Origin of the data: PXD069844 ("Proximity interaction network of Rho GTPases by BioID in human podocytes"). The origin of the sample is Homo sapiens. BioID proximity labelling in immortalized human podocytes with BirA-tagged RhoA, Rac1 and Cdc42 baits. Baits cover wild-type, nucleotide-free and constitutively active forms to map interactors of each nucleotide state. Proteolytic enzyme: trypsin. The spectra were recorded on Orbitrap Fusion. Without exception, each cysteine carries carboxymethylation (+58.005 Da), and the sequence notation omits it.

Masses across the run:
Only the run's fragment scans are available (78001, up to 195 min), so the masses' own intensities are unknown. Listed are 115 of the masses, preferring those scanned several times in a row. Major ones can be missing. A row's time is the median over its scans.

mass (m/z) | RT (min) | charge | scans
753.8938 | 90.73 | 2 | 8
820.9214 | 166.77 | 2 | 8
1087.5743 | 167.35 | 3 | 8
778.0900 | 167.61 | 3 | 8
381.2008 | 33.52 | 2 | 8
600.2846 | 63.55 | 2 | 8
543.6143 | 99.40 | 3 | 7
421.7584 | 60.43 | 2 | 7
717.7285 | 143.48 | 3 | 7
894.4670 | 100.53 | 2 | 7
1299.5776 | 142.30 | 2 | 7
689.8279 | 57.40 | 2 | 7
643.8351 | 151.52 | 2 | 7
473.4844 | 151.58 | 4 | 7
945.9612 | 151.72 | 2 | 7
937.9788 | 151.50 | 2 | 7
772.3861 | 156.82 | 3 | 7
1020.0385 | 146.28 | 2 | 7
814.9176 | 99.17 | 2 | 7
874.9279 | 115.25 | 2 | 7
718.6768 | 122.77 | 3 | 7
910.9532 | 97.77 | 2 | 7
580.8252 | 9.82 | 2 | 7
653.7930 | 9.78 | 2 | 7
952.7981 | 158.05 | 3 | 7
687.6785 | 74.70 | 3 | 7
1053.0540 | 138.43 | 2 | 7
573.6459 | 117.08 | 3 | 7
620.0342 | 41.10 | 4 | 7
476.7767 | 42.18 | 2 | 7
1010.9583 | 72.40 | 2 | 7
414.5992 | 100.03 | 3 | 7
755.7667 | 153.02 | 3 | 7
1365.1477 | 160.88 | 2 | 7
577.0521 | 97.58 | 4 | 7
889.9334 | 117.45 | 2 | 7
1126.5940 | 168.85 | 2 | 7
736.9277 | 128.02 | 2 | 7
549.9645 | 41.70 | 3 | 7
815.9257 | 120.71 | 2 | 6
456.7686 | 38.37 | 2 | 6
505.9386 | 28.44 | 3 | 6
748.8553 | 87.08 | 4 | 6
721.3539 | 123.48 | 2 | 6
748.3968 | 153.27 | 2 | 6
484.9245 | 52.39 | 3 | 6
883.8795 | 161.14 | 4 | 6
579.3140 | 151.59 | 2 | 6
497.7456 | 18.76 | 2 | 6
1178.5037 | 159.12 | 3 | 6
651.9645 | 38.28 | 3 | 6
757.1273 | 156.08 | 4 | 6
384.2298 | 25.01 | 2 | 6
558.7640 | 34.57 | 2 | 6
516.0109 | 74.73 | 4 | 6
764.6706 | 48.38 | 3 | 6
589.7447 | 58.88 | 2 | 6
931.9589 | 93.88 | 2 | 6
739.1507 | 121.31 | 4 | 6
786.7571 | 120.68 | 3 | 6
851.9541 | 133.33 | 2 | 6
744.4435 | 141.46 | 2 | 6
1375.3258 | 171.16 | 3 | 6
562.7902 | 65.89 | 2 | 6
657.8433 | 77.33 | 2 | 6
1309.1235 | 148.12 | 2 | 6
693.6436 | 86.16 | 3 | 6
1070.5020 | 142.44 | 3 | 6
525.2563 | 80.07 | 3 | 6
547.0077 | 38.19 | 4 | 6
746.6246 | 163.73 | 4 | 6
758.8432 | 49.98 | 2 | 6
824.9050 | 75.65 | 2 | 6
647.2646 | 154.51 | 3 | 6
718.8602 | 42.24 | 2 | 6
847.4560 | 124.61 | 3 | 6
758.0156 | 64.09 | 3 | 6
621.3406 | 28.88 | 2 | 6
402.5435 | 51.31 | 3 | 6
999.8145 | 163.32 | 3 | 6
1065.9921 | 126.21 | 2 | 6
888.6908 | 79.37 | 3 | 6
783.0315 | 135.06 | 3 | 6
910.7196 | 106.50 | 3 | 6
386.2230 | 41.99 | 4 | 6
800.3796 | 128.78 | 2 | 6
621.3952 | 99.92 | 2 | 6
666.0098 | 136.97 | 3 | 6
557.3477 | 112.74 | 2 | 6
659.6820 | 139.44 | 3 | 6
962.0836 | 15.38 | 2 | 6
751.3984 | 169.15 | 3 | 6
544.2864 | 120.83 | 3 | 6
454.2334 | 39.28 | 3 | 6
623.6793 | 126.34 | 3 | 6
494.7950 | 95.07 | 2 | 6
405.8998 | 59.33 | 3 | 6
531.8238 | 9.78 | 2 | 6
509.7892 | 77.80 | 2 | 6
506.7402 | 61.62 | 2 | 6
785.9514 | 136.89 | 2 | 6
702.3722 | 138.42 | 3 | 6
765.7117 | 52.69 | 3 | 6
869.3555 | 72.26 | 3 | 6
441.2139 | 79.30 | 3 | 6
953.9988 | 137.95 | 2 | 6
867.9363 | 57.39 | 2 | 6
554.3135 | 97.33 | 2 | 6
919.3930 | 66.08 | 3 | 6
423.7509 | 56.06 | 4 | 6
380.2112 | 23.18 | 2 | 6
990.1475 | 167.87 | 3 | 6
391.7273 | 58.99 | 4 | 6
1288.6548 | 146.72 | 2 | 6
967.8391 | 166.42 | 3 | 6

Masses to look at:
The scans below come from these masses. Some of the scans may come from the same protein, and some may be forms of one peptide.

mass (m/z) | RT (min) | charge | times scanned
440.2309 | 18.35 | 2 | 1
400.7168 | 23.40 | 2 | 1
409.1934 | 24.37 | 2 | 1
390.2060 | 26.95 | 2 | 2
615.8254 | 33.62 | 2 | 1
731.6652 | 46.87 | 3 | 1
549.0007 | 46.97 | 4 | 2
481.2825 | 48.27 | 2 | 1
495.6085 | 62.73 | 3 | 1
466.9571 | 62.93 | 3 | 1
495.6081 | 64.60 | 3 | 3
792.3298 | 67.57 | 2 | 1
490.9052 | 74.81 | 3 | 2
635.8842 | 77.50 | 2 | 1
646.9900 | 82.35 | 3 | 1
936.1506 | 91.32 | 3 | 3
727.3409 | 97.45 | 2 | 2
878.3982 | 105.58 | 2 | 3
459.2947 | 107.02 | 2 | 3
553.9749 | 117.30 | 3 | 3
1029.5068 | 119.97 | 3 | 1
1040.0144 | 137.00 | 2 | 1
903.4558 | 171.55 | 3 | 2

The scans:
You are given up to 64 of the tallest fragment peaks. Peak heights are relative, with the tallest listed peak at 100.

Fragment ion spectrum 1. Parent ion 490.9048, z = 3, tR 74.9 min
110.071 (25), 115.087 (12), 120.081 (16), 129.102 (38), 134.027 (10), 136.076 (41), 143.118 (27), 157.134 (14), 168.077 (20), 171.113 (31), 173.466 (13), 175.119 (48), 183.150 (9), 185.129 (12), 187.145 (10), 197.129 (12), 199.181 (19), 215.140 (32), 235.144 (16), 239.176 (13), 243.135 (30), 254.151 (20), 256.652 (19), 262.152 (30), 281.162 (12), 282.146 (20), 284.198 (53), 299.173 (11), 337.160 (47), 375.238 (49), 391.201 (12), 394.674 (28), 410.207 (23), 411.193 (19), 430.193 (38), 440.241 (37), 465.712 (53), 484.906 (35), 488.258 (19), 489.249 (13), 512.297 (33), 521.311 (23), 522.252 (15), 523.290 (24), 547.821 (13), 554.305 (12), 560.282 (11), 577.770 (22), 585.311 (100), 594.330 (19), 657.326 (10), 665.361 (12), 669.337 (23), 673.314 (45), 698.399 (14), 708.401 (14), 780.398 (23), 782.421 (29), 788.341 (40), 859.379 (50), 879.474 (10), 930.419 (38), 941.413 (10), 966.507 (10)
Matched peaks:
- y1, 175.119
- y2, 262.152
- y3, 375.238
- y4, 512.297
- y4²⁺, 256.652
- y5, 673.314
- y5²⁺, 337.160
- y6, 788.341
- y6²⁺, 394.674
- y7, 859.379
- y7²⁺, 430.193
- y8, 930.419
- y8²⁺, 465.712
- y9²⁺, 522.252
- b3, 299.173
- y10-H2O²⁺, 577.770
- b2-H2O, 168.077
- b3-H2O, 281.162
- b3-NH3, 282.146
- b4-H2O, 410.207
- b4-NH3, 411.193
- b5-H2O, 523.290
- b6-H2O, 594.330
- b7-H2O, 665.361
- b8-H2O, 780.398
- b9-H2O, 941.413
- precursor-H2O³⁺, 484.906
- int(GL-CO), 143.118
- int(LA-CO), 157.134
- int(GL), 171.113
- int(LA), 185.129
- int(LE-CO), 215.140
- int(LE), 243.135
- H immonium, 110.071
Best match: QGLELAADCHLSR
How sure: confident, 99%
Source protein: Afadin (AFDN, P55196)

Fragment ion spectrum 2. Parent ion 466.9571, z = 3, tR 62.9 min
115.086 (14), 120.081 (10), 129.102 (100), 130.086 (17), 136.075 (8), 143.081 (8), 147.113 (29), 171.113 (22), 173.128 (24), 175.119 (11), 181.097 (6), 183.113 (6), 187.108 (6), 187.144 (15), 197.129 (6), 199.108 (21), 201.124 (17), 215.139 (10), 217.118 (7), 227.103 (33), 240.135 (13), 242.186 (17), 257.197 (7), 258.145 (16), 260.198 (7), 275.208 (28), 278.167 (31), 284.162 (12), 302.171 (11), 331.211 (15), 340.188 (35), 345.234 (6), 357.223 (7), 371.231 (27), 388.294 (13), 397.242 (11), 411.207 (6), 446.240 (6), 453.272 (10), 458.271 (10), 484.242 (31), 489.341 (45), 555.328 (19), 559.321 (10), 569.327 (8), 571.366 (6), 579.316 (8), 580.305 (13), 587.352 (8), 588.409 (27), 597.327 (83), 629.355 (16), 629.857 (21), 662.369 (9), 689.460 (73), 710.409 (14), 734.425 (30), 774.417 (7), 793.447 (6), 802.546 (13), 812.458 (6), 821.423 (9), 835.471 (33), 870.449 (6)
Matched peaks:
- y1, 147.113
- y2, 275.208
- y3, 388.294
- y4, 489.341
- y5, 588.409
- y6, 689.460
- y6²⁺, 345.234
- y7, 802.546
- y10²⁺, 571.366
- b2, 258.145
- b4, 484.242
- b5, 597.327
- b6, 710.409
- y1-H2O, 129.102
- y1-NH3, 130.086
- y2-H2O, 257.197
- b2-H2O, 240.135
- b5-H2O, 579.316
- b5-NH3, 580.305
- b7-H2O, 793.447
- a5, 569.327
- int(TVT-H2O), 284.162
- int(TVT), 302.171
- int(PEI), 340.188
- int(PEII), 453.272
Best match: KEPEIITVTLKK
How sure: confident, 99%
Source protein: Afadin (AFDN, P55196)

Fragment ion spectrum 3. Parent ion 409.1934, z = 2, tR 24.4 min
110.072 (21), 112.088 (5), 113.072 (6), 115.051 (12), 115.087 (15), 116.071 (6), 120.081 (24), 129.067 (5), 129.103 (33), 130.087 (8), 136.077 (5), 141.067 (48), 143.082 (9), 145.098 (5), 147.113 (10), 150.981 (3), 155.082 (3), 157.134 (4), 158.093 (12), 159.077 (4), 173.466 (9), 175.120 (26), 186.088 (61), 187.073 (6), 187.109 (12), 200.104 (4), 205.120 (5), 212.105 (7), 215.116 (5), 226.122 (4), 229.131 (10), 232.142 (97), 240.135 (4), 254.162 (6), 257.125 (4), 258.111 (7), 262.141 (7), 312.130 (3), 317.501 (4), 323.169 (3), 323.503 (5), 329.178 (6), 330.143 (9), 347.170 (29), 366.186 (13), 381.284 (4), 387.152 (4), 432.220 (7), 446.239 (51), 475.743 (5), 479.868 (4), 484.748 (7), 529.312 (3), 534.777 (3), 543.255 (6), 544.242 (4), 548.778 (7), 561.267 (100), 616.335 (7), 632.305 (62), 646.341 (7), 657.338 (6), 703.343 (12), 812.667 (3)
Matched peaks:
- y1, 175.120
- y2, 232.142
- y3, 347.170
- y4, 446.239
- y5, 561.267
- y6, 632.305
- y7, 703.343
- b2, 115.051
- b3, 186.088
- b4, 257.125
- y2-NH3, 215.116
- y3-NH3, 330.143
- y5-H2O, 543.255
- y5-NH3, 544.242
- a3, 158.093
- a4, 229.131
- int(AA-CO), 115.087
- int(GA), 129.067
- int(AA), 143.082
- int(AD-CO), 159.077
- int(AD), 187.073
- int(GAA), 200.104
- int(AAD), 258.111
- int(DVDG), 387.152
- R-NH3 immonium, 112.088
Best match: GGAADVDGR
How sure: confident, 99%
Source protein: Afadin (AFDN, P55196)

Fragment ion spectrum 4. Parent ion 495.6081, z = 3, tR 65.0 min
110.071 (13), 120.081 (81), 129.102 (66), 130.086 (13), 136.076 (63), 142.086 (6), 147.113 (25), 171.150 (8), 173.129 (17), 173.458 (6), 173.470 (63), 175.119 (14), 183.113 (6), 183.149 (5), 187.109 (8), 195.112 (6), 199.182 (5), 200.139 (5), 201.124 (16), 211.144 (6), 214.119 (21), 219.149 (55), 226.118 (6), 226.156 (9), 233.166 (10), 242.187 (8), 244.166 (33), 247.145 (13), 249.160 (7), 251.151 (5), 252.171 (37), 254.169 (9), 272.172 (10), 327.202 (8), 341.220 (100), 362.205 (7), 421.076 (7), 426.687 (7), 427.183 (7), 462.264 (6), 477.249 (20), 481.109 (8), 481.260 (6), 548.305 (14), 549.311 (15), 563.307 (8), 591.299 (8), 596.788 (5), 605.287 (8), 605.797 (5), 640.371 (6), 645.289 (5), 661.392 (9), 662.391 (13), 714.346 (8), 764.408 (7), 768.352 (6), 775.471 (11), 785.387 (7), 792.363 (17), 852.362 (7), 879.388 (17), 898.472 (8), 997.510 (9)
Matched peaks:
- y1, 147.113
- y2, 244.166
- y3, 341.220
- y6, 640.371
- y9, 997.510
- y10²⁺, 563.307
- b2, 247.145
- y1-H2O, 129.102
- y1-NH3, 130.086
- y2-H2O, 226.156
- a2, 219.149
- F immonium, 120.081
Best match: FVLKNENDAIPPK
How sure: confident, 99%
Source protein: Afadin (AFDN, P55196)
Another precursor seems to contribute: VNIISVTNK (2+), giving b2 214.119, b3 327.202, y3 362.205, y5 548.305, y6 661.392

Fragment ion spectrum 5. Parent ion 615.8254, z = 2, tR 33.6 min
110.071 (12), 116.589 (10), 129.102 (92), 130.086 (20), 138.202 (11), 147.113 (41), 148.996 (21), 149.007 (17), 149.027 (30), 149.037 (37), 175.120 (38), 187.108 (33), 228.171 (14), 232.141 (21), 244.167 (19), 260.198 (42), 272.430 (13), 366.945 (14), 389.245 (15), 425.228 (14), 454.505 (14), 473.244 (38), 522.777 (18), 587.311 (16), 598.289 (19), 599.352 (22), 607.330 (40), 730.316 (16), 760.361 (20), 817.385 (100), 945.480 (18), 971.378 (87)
Compared with scan 3, this peptide measures about 413.26 Da heavier. Shared peaks include scan 3's y1 and y2. Moved by the same mass: that scan's b3 to 599.352 (b7 here).
Matched peaks:
- y1, 175.120
- y2, 232.141
- y8, 760.361
- y9, 817.385
- y10, 945.480
- y10²⁺, 473.244
- y11²⁺, 522.777
- b2, 187.108
- b7, 599.352
Best match: SVVKGGAADVDGR
How sure: confident, 99%
Source protein: Afadin (AFDN, P55196)

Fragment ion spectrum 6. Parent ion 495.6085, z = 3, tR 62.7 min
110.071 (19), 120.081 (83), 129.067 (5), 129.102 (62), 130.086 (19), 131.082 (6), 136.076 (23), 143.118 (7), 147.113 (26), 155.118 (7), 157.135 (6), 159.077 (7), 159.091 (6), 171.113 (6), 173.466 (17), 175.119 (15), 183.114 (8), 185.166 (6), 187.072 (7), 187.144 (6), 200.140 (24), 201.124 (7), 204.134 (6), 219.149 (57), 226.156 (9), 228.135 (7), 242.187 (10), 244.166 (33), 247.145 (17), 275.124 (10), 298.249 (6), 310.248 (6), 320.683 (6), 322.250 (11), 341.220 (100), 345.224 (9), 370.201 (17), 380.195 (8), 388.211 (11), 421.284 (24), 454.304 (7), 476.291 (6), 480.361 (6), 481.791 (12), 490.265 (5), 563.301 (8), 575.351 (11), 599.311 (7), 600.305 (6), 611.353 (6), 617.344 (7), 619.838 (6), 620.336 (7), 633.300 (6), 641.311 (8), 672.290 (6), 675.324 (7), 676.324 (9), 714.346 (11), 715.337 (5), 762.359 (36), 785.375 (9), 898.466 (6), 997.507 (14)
The same precursor as scan 4, but 2 min earlier. The peaks in common include scan 4's b2, y1, y2, y3, y9 and y10²⁺.
Matched peaks:
- y1, 147.113
- y2, 244.166
- y3, 341.220
- y3²⁺, 171.113
- y4, 454.304
- y9, 997.507
- y10²⁺, 563.301
- y11²⁺, 619.838
- b2, 247.145
- y1-H2O, 129.102
- y1-NH3, 130.086
- y2-H2O, 226.156
- a2, 219.149
- int(DA-CO), 159.077
- int(DA), 187.072
- int(LK), 242.187
- F immonium, 120.081
- y11²⁺ iso1, 620.336
Best match: FVLKNENDAIPPK
How sure: confident, 99%
Source protein: Afadin (AFDN, P55196)

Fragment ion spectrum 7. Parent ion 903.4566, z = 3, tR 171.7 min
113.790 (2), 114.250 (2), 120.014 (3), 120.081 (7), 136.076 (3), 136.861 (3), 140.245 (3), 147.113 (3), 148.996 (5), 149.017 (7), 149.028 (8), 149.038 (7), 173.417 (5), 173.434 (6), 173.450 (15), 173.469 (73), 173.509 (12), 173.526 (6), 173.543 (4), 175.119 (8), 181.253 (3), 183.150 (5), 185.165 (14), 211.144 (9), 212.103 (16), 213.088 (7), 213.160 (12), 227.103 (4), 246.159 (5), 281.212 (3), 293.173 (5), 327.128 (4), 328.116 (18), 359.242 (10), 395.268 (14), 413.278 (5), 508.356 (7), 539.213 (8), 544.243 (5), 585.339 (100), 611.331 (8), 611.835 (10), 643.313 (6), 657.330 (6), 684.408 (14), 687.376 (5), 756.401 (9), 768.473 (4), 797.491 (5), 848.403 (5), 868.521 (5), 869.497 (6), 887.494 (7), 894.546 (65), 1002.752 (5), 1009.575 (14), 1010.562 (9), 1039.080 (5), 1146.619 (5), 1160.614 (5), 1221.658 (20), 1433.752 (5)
Matched peaks:
- y1, 175.119
- y2, 246.159
- y3, 359.242
- y5, 585.339
- y5²⁺, 293.173
- y6, 684.408
- y7, 797.491
- y8, 894.546
- y9, 1009.575
- y11, 1221.658
- y11²⁺, 611.331
- b2, 213.160
- b4, 413.278
- b6, 687.376
- b8, 887.494
- b4-H2O, 395.268
- b5-H2O, 508.356
- b7-H2O, 756.401
- a2, 185.165
- int(PL-CO), 183.150
- int(PL), 211.144
- int(PN), 212.103
- int(DP), 213.088
- int(PE), 227.103
- int(PDD), 328.116
- int(PNPDD), 539.213
- y11²⁺ iso1, 611.835
Best match: VLLSICSLLCDPNPDDPLVPEIAR
How sure: confident, 99%
Source protein: Ubiquitin-conjugating enzyme E2 D3 (UBE2D3, P61077) (or a close relative)

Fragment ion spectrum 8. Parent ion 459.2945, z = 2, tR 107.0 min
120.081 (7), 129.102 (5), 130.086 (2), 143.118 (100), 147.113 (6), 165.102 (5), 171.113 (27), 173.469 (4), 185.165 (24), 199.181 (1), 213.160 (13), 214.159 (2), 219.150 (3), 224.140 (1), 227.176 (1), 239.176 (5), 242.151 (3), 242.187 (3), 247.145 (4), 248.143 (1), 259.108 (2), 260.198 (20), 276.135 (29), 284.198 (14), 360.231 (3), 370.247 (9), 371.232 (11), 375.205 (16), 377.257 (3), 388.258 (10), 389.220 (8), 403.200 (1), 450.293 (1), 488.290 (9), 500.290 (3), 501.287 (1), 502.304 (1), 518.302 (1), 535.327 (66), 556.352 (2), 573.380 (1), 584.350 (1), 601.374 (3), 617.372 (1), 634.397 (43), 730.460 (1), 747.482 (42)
Matched peaks:
- y1, 147.113
- y2, 260.198
- y3, 388.258
- y4, 535.327
- y5, 634.397
- y6, 747.482
- b2, 171.113
- b3, 284.198
- y1-H2O, 129.102
- y1-NH3, 130.086
- y2-H2O, 242.187
- y3-H2O, 370.247
- y3-NH3, 371.232
- y4-NH3, 518.302
- y5-NH3, 617.372
- y6-NH3, 730.460
- a2, 143.118
- precursor-H2O²⁺, 450.293
- int(LV-CO), 185.165
- int(IL-CO), 199.181
- int(LV), 213.160
- int(VF-CO), 219.150
- int(IL), 227.176
- int(QL), 242.151
- int(VF), 247.145
- int(FQ), 276.135
- int(LVF), 360.231
- int(VFQ), 375.205
- int(FQL), 389.220
- int(LVFQ), 488.290
- F immonium, 120.081
Best match: GILVFQLK
How sure: confident, 99%
Source protein: Afadin (AFDN, P55196)

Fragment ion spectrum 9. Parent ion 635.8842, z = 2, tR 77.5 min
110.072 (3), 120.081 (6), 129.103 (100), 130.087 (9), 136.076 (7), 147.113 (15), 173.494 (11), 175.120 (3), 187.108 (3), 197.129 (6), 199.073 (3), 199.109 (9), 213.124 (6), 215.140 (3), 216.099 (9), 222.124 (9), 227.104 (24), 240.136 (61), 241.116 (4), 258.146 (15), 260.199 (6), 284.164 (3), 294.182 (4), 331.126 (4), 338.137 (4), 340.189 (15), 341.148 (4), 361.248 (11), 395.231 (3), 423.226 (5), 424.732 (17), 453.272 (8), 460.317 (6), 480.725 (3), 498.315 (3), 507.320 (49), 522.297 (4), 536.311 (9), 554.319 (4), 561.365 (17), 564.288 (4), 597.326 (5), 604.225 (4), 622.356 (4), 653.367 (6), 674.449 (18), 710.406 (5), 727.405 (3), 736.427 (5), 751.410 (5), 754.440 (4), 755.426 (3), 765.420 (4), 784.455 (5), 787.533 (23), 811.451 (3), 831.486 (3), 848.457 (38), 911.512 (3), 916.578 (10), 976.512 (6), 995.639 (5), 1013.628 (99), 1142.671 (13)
Against scan 2, this peptide measures about 128.10 Da lighter. Shared peaks include scan 2's b2, b5, b6 and y1. Shifted by that mass: scan 2's y3 to 260.199 (y2 here), y4 to 361.248 (y3 here), y5 to 460.317 (y4 here), y6 to 561.365 (y5 here), y7 to 674.449 (y6 here).
Matched peaks:
- y1, 147.113
- y2, 260.199
- y3, 361.248
- y4, 460.317
- y5, 561.365
- y6, 674.449
- y7, 787.533
- y8, 916.578
- y9, 1013.628
- y9²⁺, 507.320
- y10, 1142.671
- b2, 258.146
- b5, 597.326
- b6, 710.406
- b7, 811.451
- y1-H2O, 129.103
- y1-NH3, 130.087
- y9-H2O²⁺, 498.315
- b2-H2O, 240.136
- b2-NH3, 241.116
- b10-NH3²⁺, 554.319
- int(IT-H2O), 197.129
- int(EP-CO), 199.109
- int(IT), 215.140
- int(EP), 227.104
- int(PEI), 340.189
- int(PEII), 453.272
Best match: KEPEIITVTLK
How sure: confident, 99%
Source protein: Afadin (AFDN, P55196)

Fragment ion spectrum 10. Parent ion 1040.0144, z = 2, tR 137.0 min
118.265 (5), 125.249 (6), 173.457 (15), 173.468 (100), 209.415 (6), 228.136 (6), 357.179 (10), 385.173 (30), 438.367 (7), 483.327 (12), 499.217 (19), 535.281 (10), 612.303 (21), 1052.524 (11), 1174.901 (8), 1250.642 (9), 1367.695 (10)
Matched peaks:
- y9, 1052.524
- b2, 228.136
- b3, 357.179
Best match: LNEQRTSTPSPNPPEQQR
How sure: possible, 60%
Source protein: EF-hand calcium-binding domain-containing protein 5 (EFCAB5, A4FU69), if the peptide is right

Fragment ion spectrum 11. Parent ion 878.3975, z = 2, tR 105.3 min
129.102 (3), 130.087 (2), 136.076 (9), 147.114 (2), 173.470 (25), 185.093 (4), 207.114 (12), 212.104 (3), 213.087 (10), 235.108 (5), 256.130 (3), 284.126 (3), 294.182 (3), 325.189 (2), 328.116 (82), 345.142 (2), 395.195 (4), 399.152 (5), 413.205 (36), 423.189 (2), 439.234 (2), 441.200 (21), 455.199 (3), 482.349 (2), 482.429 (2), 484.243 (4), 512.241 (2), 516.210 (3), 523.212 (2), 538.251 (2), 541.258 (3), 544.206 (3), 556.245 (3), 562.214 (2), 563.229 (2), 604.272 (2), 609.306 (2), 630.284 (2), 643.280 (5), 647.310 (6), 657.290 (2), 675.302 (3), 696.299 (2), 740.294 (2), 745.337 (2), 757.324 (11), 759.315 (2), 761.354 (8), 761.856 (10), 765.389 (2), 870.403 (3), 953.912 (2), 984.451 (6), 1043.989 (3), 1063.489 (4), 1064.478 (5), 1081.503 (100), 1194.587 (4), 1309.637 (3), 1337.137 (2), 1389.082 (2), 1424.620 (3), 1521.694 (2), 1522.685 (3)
Matched peaks:
- y1, 147.114
- y2, 294.182
- y3, 455.199
- y4, 556.245
- y5, 643.280
- y6, 757.324
- y7, 870.403
- y8, 984.451
- y9, 1081.503
- y9²⁺, 541.258
- y10, 1194.587
- y13, 1521.694
- y13²⁺, 761.354
- b2, 235.108
- b5, 562.214
- b6, 675.302
- y1-H2O, 129.102
- y1-NH3, 130.087
- y6-NH3, 740.294
- y9-H2O, 1063.489
- y9-NH3, 1064.478
- b5-H2O, 544.206
- b6-H2O, 657.290
- a2, 207.114
- a6, 647.310
- int(PD-CO), 185.093
- int(PN), 212.104
- int(PD), 213.087
- int(APD), 284.126
- int(IPN), 325.189
- int(PDD), 328.116
- int(APDD), 399.152
- int(PNIN), 439.234
- int(PDDI), 441.200
- int(PDDIP), 538.251
- Y immonium, 136.076
- y13²⁺ iso1, 761.856
- y13 iso1, 1522.685
Best match: YAPDDIPNINSTCFK
How sure: confident, 99%
Source protein: Afadin (AFDN, P55196)

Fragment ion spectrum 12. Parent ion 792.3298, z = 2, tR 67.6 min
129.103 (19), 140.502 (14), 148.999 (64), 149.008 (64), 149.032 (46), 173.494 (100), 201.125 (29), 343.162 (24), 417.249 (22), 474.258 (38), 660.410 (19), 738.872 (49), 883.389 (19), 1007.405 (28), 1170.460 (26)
Matched peaks:
- y4, 474.258
- y8, 1007.405
- y9, 1170.460
- b3, 343.162
- y1-H2O, 129.103
- a2, 201.125
Best match: DINAYNCEEPTEK
How sure: probable, 90%
Source protein: Peroxiredoxin-6 (PRDX6, P30041)

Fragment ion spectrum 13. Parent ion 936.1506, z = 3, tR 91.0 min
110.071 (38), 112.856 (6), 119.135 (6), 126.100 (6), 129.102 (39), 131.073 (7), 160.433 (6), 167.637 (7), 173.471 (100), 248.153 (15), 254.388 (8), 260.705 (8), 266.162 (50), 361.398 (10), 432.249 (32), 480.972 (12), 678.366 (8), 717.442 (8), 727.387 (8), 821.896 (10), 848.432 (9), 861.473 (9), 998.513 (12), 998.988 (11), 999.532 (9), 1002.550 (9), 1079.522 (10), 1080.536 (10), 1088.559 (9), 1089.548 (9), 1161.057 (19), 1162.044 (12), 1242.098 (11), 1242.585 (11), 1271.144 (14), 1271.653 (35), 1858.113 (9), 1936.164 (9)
Matched peaks:
- y4, 432.249
- y9, 861.473
- y10, 998.513
- y15²⁺, 727.387
- y25²⁺, 1271.144
- b2, 266.162
- b16²⁺, 848.432
- y1-H2O, 129.102
- y21-NH3²⁺, 1079.522
- b2-H2O, 248.153
- H immonium, 110.071
- y25²⁺ iso1, 1271.653
Best match: HKPGIVQETTFDLGGDIHSGTALPTSK
How sure: possible, 60%
Source protein: Afadin (AFDN, P55196), if the peptide is right

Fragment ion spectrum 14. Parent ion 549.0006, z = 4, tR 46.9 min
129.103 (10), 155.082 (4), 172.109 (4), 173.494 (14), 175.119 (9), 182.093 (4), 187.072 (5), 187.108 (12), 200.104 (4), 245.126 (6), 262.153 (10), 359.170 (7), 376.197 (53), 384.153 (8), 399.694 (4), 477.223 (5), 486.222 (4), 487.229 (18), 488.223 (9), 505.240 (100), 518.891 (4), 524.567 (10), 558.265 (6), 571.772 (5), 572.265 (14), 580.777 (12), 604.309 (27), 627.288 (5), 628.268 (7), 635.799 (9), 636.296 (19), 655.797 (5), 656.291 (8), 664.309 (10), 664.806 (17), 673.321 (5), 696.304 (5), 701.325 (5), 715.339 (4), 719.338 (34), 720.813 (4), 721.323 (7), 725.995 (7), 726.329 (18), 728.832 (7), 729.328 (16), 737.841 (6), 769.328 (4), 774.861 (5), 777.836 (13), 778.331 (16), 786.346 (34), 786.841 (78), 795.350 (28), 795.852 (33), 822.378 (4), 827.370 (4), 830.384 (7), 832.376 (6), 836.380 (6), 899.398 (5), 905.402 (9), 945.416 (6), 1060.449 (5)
Matched peaks:
- y1, 175.119
- y2, 262.153
- y3, 376.197
- y4, 505.240
- y5, 604.309
- y6, 719.338
- y8, 905.402
- y13²⁺, 774.861
- y14²⁺, 832.376
- y16³⁺, 636.296
- b2, 200.104
- b10²⁺, 580.777
- b12²⁺, 673.321
- b13²⁺, 737.841
- b14²⁺, 795.350
- y2-NH3, 245.126
- y3-NH3, 359.170
- y4-H2O, 487.229
- y6-H2O, 701.325
- y16-NH3²⁺, 945.416
- b2-H2O, 182.093
- b4-H2O, 384.153
- b6-NH3, 628.268
- b8-NH3, 899.398
- b10-H2O²⁺, 571.772
- b10-NH3²⁺, 572.265
- b11-H2O²⁺, 635.799
- b12-H2O²⁺, 664.309
- b12-NH3²⁺, 664.806
- b13-H2O²⁺, 728.832
- b13-NH3²⁺, 729.328
- b14-H2O²⁺, 786.346
- b14-NH3²⁺, 786.841
- b15-NH3²⁺, 836.380
- a2, 172.109
- int(GE), 187.072
- b14²⁺ iso1, 795.852
Best match: QASDKDDRPFQGEDVENSR
How sure: confident, 99%
Source protein: Afadin (AFDN, P55196)

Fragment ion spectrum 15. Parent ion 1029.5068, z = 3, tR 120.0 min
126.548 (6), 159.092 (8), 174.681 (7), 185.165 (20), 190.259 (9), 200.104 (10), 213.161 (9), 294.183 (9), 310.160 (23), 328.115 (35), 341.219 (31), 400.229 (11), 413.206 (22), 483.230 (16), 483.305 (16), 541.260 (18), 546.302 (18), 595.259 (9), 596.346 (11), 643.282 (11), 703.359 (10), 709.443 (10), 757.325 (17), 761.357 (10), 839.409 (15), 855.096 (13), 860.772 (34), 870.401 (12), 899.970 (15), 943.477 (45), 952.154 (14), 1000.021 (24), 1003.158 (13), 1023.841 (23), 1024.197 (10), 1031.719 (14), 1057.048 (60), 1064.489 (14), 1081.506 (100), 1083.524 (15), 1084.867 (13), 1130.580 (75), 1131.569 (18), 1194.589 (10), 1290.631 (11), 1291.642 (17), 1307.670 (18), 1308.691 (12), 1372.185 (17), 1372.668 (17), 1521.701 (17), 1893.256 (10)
Against scan 11, this peptide measures about 1330.72 Da heavier. Shared peaks include that scan's y5, y6, y7, y9, y9²⁺, y10, y13 and y13²⁺.
Matched peaks:
- y2, 294.183
- y5, 643.282
- y6, 757.325
- y7, 870.401
- y9, 1081.506
- y9²⁺, 541.260
- y10, 1194.589
- y13, 1521.701
- y13²⁺, 761.357
- b2, 213.161
- b3, 341.219
- y9-NH3, 1064.489
- b6-H2O, 596.346
- b24-H2O²⁺, 1307.670
- a2, 185.165
- precursor-NH3³⁺, 1023.841
- int(PDD), 328.115
Best match: IVQATTLLTM(+15.99)DKYAPDDIPNINSTCFK
How sure: probable, 90%
Source protein: Afadin (AFDN, P55196)

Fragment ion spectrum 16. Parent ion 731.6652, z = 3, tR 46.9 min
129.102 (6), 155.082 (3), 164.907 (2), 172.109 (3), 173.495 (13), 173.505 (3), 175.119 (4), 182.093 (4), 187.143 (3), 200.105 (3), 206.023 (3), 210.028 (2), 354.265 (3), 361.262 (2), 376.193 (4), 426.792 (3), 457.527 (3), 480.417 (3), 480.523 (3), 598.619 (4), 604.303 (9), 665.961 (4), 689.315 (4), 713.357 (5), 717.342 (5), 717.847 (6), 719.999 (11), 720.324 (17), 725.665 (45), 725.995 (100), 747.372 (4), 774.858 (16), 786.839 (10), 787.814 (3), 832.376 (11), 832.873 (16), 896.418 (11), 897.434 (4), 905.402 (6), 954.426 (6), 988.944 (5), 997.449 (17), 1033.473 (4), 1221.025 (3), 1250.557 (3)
The same neutral mass as scan 14, at another charge and at about the same time. Recurring here: that scan's b2, y1, y3, y5, y8, y13²⁺ and y14²⁺.
Matched peaks:
- y1, 175.119
- y3, 376.193
- y5, 604.303
- y8, 905.402
- y9, 1033.473
- y12²⁺, 717.342
- y13²⁺, 774.858
- y14²⁺, 832.376
- y15²⁺, 896.418
- y17²⁺, 997.449
- b2, 200.105
- y17-NH3²⁺, 988.944
- b2-H2O, 182.093
- b14-NH3²⁺, 786.839
- a2, 172.109
- precursor-H2O³⁺, 725.665
- precursor-NH3³⁺, 725.995
- y12²⁺ iso1, 717.847
- y14²⁺ iso1, 832.873
Best match: QASDKDDRPFQGEDVENSR
How sure: confident, 99%
Source protein: Afadin (AFDN, P55196)

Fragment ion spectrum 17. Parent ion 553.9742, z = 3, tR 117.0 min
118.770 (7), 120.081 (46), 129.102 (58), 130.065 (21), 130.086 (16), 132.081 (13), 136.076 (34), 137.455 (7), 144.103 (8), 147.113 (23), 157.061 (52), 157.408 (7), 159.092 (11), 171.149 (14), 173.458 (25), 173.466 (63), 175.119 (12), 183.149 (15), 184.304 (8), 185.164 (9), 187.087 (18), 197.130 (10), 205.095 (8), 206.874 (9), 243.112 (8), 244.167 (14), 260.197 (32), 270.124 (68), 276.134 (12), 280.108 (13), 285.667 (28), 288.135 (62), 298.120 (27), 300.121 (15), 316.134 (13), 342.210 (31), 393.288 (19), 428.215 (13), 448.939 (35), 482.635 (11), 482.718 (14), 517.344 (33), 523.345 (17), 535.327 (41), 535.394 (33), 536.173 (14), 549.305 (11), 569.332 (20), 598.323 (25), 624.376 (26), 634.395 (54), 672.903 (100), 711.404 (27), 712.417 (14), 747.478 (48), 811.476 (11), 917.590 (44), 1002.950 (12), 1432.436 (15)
Relative to scan 8, the neutral mass is about 742.33 Da heavier. Recurring here: that scan's y1, y2, y4, y5 and y6.
Matched peaks:
- y1, 147.113
- y2, 260.197
- y4, 535.327
- y5, 634.395
- y6, 747.478
- y8, 917.590
- y9²⁺, 523.345
- y11²⁺, 624.376
- y12²⁺, 672.903
- y12³⁺, 448.939
- b2, 316.134
- y1-H2O, 129.102
- y1-NH3, 130.086
- b2-H2O, 298.120
- a2, 288.135
- int(PSD), 300.121
- int(PSDK), 428.215
- int(PSDKGI), 598.323
- F immonium, 120.081
- W immonium, 159.092
Best match: EWPSDKGILVFQLK
How sure: confident, 99%
Source protein: Afadin (AFDN, P55196)

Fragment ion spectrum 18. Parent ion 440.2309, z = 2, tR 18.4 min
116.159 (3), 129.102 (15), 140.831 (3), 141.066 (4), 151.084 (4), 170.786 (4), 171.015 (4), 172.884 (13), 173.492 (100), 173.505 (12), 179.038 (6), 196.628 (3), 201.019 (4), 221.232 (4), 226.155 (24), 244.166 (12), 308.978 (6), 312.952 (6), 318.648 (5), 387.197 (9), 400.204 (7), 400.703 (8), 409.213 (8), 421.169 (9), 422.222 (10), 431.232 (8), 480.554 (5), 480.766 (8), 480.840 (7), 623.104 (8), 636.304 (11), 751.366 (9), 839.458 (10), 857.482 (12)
Matched peaks: none
Best match: no confident match

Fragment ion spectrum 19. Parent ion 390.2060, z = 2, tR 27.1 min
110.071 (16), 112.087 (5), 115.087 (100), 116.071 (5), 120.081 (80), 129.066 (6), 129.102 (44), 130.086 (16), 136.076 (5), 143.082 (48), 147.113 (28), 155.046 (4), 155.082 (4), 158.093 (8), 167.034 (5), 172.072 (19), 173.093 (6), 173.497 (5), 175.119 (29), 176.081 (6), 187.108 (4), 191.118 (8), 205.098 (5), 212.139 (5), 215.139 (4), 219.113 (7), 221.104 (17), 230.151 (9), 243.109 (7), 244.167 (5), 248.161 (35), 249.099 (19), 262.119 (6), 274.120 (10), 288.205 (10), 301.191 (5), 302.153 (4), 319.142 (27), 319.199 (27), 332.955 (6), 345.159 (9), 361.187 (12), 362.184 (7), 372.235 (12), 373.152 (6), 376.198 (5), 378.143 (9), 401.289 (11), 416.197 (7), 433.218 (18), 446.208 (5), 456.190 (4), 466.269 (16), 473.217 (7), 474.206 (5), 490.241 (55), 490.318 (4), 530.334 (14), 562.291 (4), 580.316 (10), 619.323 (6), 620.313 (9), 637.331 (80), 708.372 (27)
Matched peaks:
- y1, 147.113
- y2, 248.161
- y3, 319.199
- y4, 466.269
- y5, 580.316
- y6, 637.331
- y7, 708.372
- b2, 143.082
- y1-H2O, 129.102
- y1-NH3, 130.086
- y2-H2O, 230.151
- y3-H2O, 301.191
- y5-H2O, 562.291
- y6-H2O, 619.323
- y6-NH3, 620.313
- a2, 115.087
- int(AG), 129.066
- int(AT-H2O), 155.082
- int(GN), 172.072
- int(AT), 173.093
- int(FA-CO), 191.118
- int(FA), 219.113
- int(AGN), 243.109
- int(NF), 262.119
- int(GNF), 319.142
- F immonium, 120.081
Best match: AAGNFATK
How sure: confident, 99%
Source protein: Afadin (AFDN, P55196)

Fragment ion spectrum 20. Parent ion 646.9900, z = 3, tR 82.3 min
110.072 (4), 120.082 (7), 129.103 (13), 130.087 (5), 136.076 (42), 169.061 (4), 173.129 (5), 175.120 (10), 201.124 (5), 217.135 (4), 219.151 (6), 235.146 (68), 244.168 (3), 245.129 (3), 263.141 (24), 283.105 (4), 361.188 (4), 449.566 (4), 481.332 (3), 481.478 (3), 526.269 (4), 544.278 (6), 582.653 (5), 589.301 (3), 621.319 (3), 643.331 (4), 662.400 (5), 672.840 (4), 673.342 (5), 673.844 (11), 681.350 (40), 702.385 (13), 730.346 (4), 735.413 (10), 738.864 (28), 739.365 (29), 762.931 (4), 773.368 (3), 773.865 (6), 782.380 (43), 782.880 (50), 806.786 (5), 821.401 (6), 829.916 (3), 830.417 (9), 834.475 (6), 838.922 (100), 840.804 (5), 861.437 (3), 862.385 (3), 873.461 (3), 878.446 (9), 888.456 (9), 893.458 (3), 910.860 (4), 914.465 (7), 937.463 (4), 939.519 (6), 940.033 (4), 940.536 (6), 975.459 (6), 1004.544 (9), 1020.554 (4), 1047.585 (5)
Matched peaks:
- y1, 175.120
- y5, 589.301
- y6, 702.385
- y8, 914.465
- y11²⁺, 681.350
- y12²⁺, 738.864
- y13²⁺, 782.380
- y14²⁺, 838.922
- y15²⁺, 888.456
- b2, 263.141
- y11-NH3²⁺, 672.840
- y12-NH3²⁺, 730.346
- y13-H2O²⁺, 773.368
- y13-NH3²⁺, 773.865
- y14-H2O²⁺, 829.916
- y14-NH3²⁺, 830.417
- b2-H2O, 245.129
- a2, 235.146
- int(LS-CO), 173.129
- int(LS), 201.124
- Y immonium, 136.076
- y11-NH3²⁺ iso1, 673.342
- y12²⁺ iso1, 739.365
- y13²⁺ iso1, 782.880
Best match: YVLSN(+0.98)QYRPDISPTER
How sure: confident, 99%
Source protein: Afadin (AFDN, P55196)

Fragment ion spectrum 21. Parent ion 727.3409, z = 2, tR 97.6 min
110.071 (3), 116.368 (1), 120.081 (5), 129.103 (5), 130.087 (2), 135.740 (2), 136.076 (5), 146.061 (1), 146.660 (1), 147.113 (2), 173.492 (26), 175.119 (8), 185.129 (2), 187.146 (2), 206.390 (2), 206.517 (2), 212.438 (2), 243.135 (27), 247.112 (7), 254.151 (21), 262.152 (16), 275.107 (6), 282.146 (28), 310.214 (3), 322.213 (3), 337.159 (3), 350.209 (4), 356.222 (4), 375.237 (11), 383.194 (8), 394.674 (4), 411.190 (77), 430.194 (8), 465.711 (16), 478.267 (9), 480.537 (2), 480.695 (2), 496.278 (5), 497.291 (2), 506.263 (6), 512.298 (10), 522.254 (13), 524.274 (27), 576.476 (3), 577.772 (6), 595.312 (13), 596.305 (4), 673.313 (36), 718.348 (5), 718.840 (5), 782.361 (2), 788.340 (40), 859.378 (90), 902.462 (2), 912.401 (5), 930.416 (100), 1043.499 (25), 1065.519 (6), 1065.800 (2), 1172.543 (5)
Compared with scan 1, this peptide measures about 17.03 Da lighter. Shared peaks include that scan's y5, y6, y6²⁺, y7, y7²⁺, y8, y8²⁺ and y9²⁺. Shifted by that mass: that scan's b3 to 282.146.
Matched peaks:
- y1, 175.119
- y2, 262.152
- y3, 375.237
- y4, 512.298
- y5, 673.313
- y6, 788.340
- y6²⁺, 394.674
- y7, 859.378
- y7²⁺, 430.194
- y8, 930.416
- y8²⁺, 465.711
- y9, 1043.499
- y9²⁺, 522.254
- y10, 1172.543
- b3, 282.146
- b4, 411.190
- b5, 524.274
- b6, 595.312
- y8-H2O, 912.401
- y10-H2O²⁺, 577.772
- b5-H2O, 506.263
- a3, 254.151
- a4, 383.194
- a5, 496.278
- int(LA), 185.129
- int(LE), 243.135
- int(LEL), 356.222
- H immonium, 110.071
Best match: (-17.03)-QGLELAADCHLSR
How sure: confident, 99%
Source protein: Afadin (AFDN, P55196)

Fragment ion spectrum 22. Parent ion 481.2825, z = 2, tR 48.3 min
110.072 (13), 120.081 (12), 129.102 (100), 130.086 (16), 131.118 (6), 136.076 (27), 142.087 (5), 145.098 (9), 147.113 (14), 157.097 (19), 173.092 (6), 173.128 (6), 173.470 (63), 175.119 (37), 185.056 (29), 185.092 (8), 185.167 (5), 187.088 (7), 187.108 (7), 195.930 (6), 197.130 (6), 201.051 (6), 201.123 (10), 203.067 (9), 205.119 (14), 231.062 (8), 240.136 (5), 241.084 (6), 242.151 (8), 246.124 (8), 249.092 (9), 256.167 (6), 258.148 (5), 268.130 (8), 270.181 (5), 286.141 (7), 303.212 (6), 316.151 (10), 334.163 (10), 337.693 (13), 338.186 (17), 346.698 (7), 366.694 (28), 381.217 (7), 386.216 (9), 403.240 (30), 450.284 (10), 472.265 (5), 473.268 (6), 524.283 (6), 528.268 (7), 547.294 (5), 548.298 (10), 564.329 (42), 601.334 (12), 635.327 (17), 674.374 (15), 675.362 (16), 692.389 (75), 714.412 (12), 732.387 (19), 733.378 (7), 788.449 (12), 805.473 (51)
Matched peaks:
- y1, 175.119
- y2, 303.212
- y3, 450.284
- y4, 564.329
- y5, 692.389
- y5²⁺, 346.698
- y6, 805.473
- y6²⁺, 403.240
- b2, 157.097
- b3, 270.181
- y4-NH3, 547.294
- y5-NH3, 675.362
- y5-NH3²⁺, 338.186
- y6-NH3, 788.449
- b4-NH3, 381.217
- a2, 129.102
- int(IQ), 242.151
- F immonium, 120.081
Best match: GVIQNFKR
How sure: confident, 99%
Source protein: Afadin (AFDN, P55196)

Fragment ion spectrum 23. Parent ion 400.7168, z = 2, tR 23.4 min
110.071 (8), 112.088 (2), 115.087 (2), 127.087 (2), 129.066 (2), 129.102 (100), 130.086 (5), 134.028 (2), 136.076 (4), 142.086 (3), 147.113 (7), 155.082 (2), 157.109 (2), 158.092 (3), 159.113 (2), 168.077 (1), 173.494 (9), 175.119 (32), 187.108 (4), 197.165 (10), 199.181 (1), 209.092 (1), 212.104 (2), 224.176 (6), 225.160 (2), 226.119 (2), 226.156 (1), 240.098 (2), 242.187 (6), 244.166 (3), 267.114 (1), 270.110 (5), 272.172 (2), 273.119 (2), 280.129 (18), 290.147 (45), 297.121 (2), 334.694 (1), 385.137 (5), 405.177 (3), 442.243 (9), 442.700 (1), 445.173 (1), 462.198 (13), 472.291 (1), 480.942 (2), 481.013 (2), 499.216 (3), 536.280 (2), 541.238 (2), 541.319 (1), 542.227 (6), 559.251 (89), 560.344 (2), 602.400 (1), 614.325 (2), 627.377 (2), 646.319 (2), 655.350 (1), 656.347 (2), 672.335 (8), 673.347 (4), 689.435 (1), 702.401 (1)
Matched peaks:
- y1, 175.119
- y2, 290.147
- y3, 405.177
- y4, 462.198
- y5, 559.251
- y5²⁺, 280.129
- y6, 672.335
- b2, 242.187
- y1-H2O, 157.109
- y1-NH3, 158.092
- y2-NH3, 273.119
- y4-NH3, 445.173
- y5-H2O, 541.238
- y5-NH3, 542.227
- b2-H2O, 224.176
- b2-NH3, 225.160
- int(PG-CO), 127.087
- int(PG), 155.082
- int(PGD), 270.110
- int(PGDD), 385.137
- R-NH3 immonium, 112.088
Best match: KLPGDDR
How sure: confident, 99%
Source protein: Afadin (AFDN, P55196)

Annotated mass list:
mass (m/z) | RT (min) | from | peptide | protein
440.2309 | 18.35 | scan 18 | unknown | -
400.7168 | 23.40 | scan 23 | KLPGDDR | AFDN
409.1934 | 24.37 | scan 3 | GGAADVDGR | AFDN
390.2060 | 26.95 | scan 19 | AAGNFATK | AFDN
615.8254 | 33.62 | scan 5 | SVVKGGAADVDGR | AFDN
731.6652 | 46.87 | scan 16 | QASDKDDRPFQGEDVENSR | AFDN
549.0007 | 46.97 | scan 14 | QASDKDDRPFQGEDVENSR | AFDN
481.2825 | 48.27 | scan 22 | GVIQNFKR | AFDN
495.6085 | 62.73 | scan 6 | FVLKNENDAIPPK | AFDN
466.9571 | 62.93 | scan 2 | KEPEIITVTLKK | AFDN
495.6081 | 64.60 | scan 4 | FVLKNENDAIPPK | AFDN
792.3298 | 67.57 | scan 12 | DINAYNCEEPTEK | PRDX6
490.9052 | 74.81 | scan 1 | QGLELAADCHLSR | AFDN
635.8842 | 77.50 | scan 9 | KEPEIITVTLK | AFDN
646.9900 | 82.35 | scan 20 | YVLSN(+0.98)QYRPDISPTER | AFDN
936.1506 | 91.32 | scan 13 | HKPGIVQETTFDLGGDIHSGTALPTSK (uncertain) | AFDN, if the peptide is right
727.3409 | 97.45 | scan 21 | (-17.03)-QGLELAADCHLSR | AFDN
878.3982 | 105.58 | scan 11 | YAPDDIPNINSTCFK | AFDN
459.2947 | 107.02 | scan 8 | GILVFQLK | AFDN
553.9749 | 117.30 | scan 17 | EWPSDKGILVFQLK | AFDN
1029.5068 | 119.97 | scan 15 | IVQATTLLTM(+15.99)DKYAPDDIPNINSTCFK | AFDN
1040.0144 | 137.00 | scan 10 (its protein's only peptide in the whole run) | LNEQRTSTPSPNPPEQQR (uncertain) | EFCAB5, if the peptide is right (rests on one peptide)
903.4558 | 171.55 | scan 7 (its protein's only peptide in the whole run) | VLLSICSLLCDPNPDDPLVPEIAR | UBE2D3 (or a close relative) (rests on one peptide)

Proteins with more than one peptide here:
- Scans 1, 2, 3, 4, 5, 6, 8, 9, 11, 14, 15, 16, 17, 19, 20, 21, 22 and 23: 15 peptides of Afadin (AFDN, P55196). These scans cover residues 51-58, 126-138, 152-159, 179-197, 331-344, 644-659, 833-872, 1003-1014, 1039-1051 and 1156-1162 of its 1824 residues. Scan 13 may belong here too.